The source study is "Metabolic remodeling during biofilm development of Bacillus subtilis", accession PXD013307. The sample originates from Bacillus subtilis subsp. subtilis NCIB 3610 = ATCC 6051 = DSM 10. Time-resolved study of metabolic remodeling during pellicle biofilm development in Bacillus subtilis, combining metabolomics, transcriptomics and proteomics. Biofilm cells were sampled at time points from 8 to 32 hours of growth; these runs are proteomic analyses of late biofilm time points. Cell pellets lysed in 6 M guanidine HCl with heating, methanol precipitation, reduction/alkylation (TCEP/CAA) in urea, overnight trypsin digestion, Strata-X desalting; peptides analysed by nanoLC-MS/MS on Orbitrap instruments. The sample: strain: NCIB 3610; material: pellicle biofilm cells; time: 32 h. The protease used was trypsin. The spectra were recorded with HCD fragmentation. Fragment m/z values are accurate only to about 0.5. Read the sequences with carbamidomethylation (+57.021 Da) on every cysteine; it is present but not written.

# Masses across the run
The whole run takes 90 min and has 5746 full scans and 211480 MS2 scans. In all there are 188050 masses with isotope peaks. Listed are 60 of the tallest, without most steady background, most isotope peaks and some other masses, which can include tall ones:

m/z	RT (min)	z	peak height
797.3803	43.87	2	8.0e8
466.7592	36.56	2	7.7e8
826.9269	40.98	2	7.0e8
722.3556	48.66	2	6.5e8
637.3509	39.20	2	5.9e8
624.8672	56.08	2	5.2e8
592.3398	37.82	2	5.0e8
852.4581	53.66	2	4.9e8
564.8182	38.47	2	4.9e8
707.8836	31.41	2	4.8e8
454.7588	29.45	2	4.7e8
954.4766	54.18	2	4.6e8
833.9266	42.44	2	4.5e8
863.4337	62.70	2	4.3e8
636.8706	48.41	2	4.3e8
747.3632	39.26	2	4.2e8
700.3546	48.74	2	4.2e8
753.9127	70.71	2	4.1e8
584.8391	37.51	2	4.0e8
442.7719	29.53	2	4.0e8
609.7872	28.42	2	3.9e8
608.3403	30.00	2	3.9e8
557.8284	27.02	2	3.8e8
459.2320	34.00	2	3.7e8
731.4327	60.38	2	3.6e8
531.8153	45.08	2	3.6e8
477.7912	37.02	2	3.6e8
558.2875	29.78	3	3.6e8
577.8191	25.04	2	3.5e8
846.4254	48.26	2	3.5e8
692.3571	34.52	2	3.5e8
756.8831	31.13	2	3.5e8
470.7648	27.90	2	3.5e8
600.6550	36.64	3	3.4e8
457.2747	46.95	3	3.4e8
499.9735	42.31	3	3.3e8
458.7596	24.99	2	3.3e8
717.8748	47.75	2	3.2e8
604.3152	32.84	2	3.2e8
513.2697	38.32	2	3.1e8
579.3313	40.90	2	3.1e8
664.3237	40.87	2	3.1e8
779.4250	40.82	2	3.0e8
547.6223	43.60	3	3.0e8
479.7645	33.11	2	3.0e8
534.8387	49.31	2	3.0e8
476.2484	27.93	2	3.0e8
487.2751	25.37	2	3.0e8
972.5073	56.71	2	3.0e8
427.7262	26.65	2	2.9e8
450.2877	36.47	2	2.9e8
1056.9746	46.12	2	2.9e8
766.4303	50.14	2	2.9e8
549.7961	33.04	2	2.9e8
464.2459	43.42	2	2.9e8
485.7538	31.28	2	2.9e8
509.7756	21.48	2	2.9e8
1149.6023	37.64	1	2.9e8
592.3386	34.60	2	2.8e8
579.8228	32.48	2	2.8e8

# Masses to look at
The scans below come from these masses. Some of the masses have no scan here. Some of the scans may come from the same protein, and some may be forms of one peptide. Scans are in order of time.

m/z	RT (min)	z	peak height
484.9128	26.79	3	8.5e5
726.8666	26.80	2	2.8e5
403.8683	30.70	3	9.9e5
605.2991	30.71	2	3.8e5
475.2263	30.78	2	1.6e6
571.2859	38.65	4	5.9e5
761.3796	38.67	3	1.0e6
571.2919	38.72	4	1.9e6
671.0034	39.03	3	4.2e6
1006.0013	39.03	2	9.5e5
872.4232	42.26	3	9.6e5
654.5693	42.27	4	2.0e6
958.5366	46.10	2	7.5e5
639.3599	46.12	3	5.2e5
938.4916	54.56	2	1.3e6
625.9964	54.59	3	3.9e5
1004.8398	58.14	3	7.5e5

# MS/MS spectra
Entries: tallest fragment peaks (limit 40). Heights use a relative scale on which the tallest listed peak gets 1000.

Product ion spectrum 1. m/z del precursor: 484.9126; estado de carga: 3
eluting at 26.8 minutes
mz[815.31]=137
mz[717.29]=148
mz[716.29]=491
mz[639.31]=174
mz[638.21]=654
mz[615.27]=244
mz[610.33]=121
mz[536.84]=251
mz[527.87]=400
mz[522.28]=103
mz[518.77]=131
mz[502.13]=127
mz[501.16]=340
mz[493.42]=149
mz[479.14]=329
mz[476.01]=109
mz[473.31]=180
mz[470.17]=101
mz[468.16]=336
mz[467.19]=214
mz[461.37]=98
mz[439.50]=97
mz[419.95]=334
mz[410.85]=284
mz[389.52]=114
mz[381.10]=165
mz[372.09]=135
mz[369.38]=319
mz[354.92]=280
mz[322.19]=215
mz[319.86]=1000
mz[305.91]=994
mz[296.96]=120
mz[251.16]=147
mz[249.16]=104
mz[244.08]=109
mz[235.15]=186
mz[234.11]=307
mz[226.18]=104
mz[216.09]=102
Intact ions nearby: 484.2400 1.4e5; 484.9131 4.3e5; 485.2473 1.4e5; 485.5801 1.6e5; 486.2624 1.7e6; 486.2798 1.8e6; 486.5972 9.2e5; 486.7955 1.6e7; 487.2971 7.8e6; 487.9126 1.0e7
Assignment: SRQEHVTFSFSK (0.99)
From: Plipastatin synthase subunit D (ppsD, P94459)
Fragment assignments: 216.09: a2 or y2-H2O; 234.11: y2; 244.08: b2; 251.16: b4++; 319.86: b5++; 369.38: b6++; 372.09: b3; 381.10: y3; 410.85: b7-H2O++; 419.95: b7++; 468.16: y4; 479.14: p-H2O+++; 493.42: b8++; 501.16: b4; 502.13: b4 isotope; 527.87: b9-H2O++; 536.84: b9++; 610.33: b10++; 615.27: y5; 638.21: b5; 639.31: b5 isotope; 716.29: y6; 717.29: y6 isotope; 815.31: y7

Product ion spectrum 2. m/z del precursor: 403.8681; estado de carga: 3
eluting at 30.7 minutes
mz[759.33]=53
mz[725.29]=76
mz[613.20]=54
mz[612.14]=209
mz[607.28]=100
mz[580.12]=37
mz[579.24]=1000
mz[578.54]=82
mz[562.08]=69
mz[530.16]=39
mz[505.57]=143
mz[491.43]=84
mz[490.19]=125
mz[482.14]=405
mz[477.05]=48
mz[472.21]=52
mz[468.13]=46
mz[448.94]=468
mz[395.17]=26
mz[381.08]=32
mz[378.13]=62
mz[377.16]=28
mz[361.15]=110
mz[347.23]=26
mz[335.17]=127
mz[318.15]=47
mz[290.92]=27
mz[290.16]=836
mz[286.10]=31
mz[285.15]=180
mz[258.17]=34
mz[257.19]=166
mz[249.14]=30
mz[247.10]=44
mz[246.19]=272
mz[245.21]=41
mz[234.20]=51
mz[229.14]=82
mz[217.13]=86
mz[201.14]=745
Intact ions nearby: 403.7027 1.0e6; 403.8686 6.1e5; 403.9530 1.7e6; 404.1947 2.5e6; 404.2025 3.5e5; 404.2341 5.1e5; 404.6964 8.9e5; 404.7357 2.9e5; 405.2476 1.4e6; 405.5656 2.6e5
Compared with scan 1, this peptide measures about 243.13 Da lighter. The peaks in common include scan 1's y2 and y3. Shifted by that mass: scan 1's b5 to 395.17 (b3 here).
Assignment: QEHVTFSFSK (0.90)
From: Plipastatin synthase subunit D (ppsD, P94459)
Fragment assignments: 217.13: y2-NH3; 234.20: y2; 377.16: b3-H2O; 378.13: b3-NH3; 381.08: y3; 395.17: b3

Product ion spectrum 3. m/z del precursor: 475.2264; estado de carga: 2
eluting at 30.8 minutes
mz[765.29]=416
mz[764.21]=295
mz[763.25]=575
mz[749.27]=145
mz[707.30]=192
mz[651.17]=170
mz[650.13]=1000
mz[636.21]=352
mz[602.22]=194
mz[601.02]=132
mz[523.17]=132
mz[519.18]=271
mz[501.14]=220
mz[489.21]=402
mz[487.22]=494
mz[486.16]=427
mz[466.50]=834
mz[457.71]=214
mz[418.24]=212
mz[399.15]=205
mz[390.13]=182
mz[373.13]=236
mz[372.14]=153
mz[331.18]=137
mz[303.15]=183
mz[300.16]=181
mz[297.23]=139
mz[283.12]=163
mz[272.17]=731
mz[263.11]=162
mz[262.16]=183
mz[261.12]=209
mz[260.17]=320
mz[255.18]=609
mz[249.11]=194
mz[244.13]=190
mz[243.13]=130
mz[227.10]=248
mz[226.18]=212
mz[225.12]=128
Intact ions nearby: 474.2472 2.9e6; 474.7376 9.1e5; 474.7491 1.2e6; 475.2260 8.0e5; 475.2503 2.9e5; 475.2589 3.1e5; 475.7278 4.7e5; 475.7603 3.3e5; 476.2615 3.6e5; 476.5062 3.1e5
Assignment: WLMEQDK (0.90)
From: Plipastatin synthase subunit D (ppsD, P94459)
Fragment assignments: 244.13: y2-H2O; 260.17: y4++; 272.17: a2; 300.16: b2; 372.14: y3-H2O; 373.13: y3-NH3 or y6-H2O++; 390.13: y3; 466.50: p-H2O++; 501.14: y4-H2O; 519.18: y4; 650.13: y5; 651.17: y5 isotope; 763.25: y6; 764.21: y6 isotope

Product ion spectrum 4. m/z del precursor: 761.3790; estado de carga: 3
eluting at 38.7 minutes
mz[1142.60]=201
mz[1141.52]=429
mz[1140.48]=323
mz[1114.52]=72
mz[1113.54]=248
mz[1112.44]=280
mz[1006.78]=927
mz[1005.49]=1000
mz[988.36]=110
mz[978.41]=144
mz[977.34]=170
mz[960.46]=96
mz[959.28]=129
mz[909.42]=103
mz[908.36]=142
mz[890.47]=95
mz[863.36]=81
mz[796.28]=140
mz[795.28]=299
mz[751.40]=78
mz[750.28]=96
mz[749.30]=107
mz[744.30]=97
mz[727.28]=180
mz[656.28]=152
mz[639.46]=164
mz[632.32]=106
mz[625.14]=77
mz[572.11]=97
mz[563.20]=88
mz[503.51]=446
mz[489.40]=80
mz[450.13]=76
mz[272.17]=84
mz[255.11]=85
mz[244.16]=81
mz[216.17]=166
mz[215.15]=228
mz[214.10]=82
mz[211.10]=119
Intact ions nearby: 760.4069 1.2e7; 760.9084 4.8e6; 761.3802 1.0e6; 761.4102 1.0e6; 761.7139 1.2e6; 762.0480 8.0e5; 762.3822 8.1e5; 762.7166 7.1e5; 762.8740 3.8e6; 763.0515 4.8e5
Assignment: DRLAAEAYSYHPLYEIQSR (0.99)
From: Plipastatin synthase subunit D (ppsD, P94459)
Fragment assignments: 244.16: a2 or y2-H2O; 255.11: b2-NH3 or b5-H2O++; 272.17: b2; 489.40: b9++; 503.51: y8++; 563.20: y9-NH3++ or y9-H2O++; 572.11: y9++; 632.32: y5; 639.46: b11++; 656.28: b6; 727.28: b7; 744.30: b13++; 795.28: y6; 796.28: y6 isotope; 890.47: b8 or b15++; 908.36: y7; 909.42: y7 isotope; 977.34: b9; 988.36: y8-NH3; 1005.49: y8; 1140.48: b10

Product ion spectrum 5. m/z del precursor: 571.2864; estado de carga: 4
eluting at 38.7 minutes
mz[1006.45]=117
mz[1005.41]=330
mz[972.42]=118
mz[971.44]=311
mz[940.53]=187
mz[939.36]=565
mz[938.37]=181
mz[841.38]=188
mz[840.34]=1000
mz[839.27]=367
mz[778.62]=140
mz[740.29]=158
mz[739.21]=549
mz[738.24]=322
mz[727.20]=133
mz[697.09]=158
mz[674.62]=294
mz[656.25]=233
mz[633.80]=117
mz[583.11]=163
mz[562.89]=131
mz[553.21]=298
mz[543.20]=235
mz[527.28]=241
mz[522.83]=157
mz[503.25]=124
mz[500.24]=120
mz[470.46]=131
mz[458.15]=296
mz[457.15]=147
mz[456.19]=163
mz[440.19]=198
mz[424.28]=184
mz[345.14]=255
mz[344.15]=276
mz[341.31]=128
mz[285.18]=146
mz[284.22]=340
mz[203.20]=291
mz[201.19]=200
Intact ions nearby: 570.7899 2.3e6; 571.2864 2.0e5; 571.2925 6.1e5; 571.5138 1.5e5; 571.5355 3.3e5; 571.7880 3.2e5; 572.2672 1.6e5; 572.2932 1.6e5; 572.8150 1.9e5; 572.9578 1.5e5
Same neutral mass as scan 4, at another charge and at about the same time. Shared peaks include that scan's b6, b7 and y8.
Assignment: DRLAAEAYSYHPLYEIQSR (0.99)
From: Plipastatin synthase subunit D (ppsD, P94459)
Fragment assignments: 456.19: b4; 503.25: y4; 527.28: b5; 543.20: y13+++; 656.25: b6; 697.09: y11++; 727.20: b7; 778.62: y12++; 1005.41: y8; 1006.45: y8 isotope

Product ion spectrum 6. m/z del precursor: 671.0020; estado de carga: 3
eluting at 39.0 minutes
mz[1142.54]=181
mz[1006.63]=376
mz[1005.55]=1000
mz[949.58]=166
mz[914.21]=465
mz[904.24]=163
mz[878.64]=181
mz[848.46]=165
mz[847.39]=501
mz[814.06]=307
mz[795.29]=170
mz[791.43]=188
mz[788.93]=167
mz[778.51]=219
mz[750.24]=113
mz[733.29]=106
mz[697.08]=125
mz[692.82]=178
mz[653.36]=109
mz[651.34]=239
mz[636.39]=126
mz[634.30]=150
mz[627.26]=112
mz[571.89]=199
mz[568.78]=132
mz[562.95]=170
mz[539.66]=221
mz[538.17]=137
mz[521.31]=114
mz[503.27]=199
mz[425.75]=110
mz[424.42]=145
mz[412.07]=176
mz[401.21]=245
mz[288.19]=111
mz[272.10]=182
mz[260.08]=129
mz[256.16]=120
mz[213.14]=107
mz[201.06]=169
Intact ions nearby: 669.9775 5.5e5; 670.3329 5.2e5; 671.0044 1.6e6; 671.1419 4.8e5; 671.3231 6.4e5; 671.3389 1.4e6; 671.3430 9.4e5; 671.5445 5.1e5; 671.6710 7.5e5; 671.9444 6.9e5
Against scan 4, the neutral mass is about 271.13 Da lighter. The peaks in common include that scan's y6, y8 and y9++.
Assignment: LAAEAYSYHPLYEIQSR (0.99)
From: Plipastatin synthase subunit D (ppsD, P94459)
Fragment assignments: 256.16: b3; 503.27: y4; 562.95: y9-H2O++; 571.89: y9++; 653.36: y10++; 697.08: y11++; 778.51: y12++; 795.29: y6; 814.06: y13++; 878.64: y14++; 914.21: y15++; 949.58: y16++; 1005.55: y8; 1006.63: y8 isotope; 1142.54: y9

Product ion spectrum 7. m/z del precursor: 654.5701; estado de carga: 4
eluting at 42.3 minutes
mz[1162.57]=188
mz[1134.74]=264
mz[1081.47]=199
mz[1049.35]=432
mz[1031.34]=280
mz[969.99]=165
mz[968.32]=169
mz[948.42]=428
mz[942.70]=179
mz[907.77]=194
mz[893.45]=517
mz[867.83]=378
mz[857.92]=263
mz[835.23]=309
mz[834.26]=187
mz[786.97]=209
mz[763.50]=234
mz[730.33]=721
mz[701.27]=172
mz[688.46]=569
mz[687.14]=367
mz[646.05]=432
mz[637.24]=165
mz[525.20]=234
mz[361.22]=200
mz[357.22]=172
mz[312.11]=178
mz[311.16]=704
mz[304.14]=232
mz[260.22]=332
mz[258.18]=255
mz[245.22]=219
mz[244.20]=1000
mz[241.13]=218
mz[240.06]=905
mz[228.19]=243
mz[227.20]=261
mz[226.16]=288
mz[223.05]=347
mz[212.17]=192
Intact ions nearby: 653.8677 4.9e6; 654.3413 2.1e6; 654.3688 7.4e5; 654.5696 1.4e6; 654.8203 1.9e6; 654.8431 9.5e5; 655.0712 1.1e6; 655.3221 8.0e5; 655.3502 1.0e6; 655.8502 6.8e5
Assignment: EQAVSYWDHYLSGHEQQTVLPK (0.90)
From: Plipastatin synthase subunit D (ppsD, P94459)
Fragment assignments: 226.16: y2-H2O; 240.06: b2-H2O; 244.20: y2; 258.18: b2; 311.16: b3-H2O; 357.22: y3; 687.14: b17+++; 701.27: y17+++; 730.33: y18+++; 786.97: y20+++; 942.70: y8

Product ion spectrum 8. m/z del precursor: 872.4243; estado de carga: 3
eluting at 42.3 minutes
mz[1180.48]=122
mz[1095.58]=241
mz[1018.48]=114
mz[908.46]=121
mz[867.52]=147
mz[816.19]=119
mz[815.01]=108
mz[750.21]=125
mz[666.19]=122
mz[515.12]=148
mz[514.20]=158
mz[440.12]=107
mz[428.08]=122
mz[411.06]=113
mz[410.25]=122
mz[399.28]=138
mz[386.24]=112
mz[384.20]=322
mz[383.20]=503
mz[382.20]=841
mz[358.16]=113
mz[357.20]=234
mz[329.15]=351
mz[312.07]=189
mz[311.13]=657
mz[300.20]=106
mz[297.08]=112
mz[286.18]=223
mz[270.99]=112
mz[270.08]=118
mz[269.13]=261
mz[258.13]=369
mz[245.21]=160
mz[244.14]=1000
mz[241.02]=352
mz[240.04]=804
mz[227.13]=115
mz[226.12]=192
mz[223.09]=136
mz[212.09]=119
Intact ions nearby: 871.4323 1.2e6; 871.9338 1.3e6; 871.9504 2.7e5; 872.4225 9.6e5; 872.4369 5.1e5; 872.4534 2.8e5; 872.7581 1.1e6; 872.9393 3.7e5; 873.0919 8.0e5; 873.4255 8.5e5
The same neutral mass as scan 7, in a different charge state and at about the same time. Recurring here: that scan's b2, y2 and y3.
Assignment: EQAVSYWDHYLSGHEQQTVLPK (0.90)
From: Plipastatin synthase subunit D (ppsD, P94459)
Fragment assignments: 226.12: y2-H2O; 240.04: b2-H2O; 244.14: y2; 258.13: b2; 311.13: b3-H2O; 329.15: b3; 357.20: y3; 410.25: b4-H2O; 428.08: b4; 750.21: y13++; 867.52: y15-H2O++

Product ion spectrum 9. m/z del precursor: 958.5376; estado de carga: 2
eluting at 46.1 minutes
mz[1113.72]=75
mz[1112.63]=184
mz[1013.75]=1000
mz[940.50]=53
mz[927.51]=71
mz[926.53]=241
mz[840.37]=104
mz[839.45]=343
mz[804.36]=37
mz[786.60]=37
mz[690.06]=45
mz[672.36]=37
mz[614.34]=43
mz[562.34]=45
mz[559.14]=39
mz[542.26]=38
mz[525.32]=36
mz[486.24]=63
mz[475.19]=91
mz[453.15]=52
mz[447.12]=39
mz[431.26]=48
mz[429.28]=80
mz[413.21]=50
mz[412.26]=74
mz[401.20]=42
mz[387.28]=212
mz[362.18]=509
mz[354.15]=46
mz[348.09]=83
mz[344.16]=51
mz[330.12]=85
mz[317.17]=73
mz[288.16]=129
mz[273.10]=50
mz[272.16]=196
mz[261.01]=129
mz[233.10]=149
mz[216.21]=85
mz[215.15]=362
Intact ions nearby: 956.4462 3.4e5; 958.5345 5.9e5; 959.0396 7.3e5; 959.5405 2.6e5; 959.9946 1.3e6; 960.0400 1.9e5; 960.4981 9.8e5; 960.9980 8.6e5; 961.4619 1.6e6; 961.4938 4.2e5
Assignment: TIFISQNVSSPQQVVLR (0.99)
From: Plipastatin synthase subunit D (ppsD, P94459)
Fragment assignments: 215.15: b2; 288.16: y2; 344.16: b3-H2O; 362.18: b3; 387.28: y3; 475.19: b4; 486.24: y4; 562.34: b5; 614.34: y5; 672.36: b6-H2O; 804.36: b7; 839.45: y7; 840.37: y7 isotope; 926.53: y8; 927.51: y8 isotope; 1013.75: y9; 1112.63: y10; 1113.72: y10 isotope

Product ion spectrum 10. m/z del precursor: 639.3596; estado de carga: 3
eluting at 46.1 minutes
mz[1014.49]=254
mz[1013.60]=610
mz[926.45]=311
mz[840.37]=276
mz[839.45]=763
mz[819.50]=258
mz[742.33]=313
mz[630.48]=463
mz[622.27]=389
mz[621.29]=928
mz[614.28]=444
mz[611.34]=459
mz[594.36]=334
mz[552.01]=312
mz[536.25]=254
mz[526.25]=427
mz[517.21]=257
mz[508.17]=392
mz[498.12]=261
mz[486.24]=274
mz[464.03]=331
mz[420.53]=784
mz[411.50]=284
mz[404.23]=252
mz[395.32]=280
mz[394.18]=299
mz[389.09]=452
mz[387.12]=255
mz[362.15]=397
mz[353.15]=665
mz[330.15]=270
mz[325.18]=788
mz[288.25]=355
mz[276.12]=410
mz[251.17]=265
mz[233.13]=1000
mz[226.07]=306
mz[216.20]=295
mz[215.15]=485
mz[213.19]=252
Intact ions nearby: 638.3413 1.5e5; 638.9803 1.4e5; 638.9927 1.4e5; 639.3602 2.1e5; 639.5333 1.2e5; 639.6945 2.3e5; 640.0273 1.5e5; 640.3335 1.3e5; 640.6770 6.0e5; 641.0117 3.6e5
The same neutral mass as scan 9, in a different charge state and at about the same time. Shared peaks include scan 9's b3, y2, y3, y4, y5, y7, y8 and y9.
Assignment: TIFISQNVSSPQQVVLR (0.99)
From: Plipastatin synthase subunit D (ppsD, P94459)
Fragment assignments: 215.15: b2; 288.25: y2; 362.15: b3; 387.12: y3; 464.03: y8++; 486.24: y4; 614.28: y5; 742.33: y6; 839.45: y7; 840.37: y7 isotope; 926.45: y8; 1013.60: y9; 1014.49: y9 isotope

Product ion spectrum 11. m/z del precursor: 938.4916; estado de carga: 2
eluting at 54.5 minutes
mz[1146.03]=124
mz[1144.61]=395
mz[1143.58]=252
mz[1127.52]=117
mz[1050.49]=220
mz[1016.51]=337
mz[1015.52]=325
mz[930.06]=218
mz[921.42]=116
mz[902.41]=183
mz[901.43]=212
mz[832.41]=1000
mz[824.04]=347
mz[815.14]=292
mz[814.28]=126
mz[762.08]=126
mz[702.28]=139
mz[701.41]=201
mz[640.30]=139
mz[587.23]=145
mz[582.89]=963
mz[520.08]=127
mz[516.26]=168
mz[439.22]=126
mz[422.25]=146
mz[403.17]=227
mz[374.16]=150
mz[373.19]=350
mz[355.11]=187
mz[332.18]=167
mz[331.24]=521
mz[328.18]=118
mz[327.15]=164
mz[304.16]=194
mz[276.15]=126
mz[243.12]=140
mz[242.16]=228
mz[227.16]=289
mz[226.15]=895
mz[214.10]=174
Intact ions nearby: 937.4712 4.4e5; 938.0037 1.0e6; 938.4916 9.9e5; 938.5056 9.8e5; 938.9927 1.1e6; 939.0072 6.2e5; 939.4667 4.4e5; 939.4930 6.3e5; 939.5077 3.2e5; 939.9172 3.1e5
Assignment: VNPQFFQNSINALVER (0.99)
From: Plipastatin synthase subunit D (ppsD, P94459)
Fragment assignments: 214.10: b2; 304.16: y2; 403.17: y3; 422.25: b4-NH3; 439.22: b4; 516.26: y4; 587.23: y5; 701.41: y6; 832.41: y14++; 901.43: y8; 1015.52: y9; 1143.58: y10

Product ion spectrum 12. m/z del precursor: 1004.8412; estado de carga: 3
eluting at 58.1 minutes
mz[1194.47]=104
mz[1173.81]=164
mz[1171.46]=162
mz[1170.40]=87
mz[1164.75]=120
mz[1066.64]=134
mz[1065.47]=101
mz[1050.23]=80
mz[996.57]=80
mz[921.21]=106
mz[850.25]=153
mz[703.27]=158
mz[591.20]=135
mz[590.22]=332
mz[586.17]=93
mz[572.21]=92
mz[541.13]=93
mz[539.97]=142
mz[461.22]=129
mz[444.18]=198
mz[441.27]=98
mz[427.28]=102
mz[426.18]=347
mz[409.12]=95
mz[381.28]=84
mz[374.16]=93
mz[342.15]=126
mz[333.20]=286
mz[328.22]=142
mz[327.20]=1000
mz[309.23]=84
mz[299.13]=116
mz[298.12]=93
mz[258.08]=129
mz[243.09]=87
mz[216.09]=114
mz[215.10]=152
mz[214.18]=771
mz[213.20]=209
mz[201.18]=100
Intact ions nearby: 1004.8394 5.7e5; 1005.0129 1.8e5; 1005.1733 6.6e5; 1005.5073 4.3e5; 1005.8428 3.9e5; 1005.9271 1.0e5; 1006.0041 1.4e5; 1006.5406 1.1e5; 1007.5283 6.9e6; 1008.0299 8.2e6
Assignment: NVIVLEEDITHLNEAEQSQFIEQWK (0.90)
From: Plipastatin synthase subunit D (ppsD, P94459)
Fragment assignments: 214.18: b2; 299.13: a3; 309.23: b3-H2O; 327.20: b3; 333.20: y2; 409.12: b4-NH3; 426.18: b4; 427.28: b4 isotope; 444.18: y3-NH3; 461.22: y3; 572.21: y4-H2O; 590.22: y4; 591.20: y4 isotope; 703.27: y5; 850.25: y6; 1065.47: y8

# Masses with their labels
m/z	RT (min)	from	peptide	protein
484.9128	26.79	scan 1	SRQEHVTFSFSK	ppsD
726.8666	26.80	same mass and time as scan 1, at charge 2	SRQEHVTFSFSK	ppsD
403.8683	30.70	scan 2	QEHVTFSFSK	ppsD
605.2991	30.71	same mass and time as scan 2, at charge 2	QEHVTFSFSK	ppsD
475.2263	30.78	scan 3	WLMEQDK	ppsD
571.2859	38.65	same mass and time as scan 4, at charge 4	DRLAAEAYSYHPLYEIQSR	ppsD
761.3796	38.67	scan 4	DRLAAEAYSYHPLYEIQSR	ppsD
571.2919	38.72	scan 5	DRLAAEAYSYHPLYEIQSR	ppsD
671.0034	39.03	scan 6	LAAEAYSYHPLYEIQSR	ppsD
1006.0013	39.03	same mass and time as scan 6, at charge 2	LAAEAYSYHPLYEIQSR	ppsD
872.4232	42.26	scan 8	EQAVSYWDHYLSGHEQQTVLPK	ppsD
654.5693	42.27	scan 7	EQAVSYWDHYLSGHEQQTVLPK	ppsD
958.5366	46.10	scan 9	TIFISQNVSSPQQVVLR	ppsD
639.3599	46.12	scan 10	TIFISQNVSSPQQVVLR	ppsD
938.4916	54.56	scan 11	VNPQFFQNSINALVER	ppsD
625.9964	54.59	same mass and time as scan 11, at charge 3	VNPQFFQNSINALVER	ppsD
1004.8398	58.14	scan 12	NVIVLEEDITHLNEAEQSQFIEQWK	ppsD

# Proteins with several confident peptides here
- Scans 1, 2, 3, 4, 5, 6, 7, 8, 9, 10, 11 and 12: 9 peptides of Plipastatin synthase subunit D (ppsD, P94459). These scans cover residues 45-60, 66-82, 85-109, 187-215, 223-234 and 320-338 of its 3603 residues.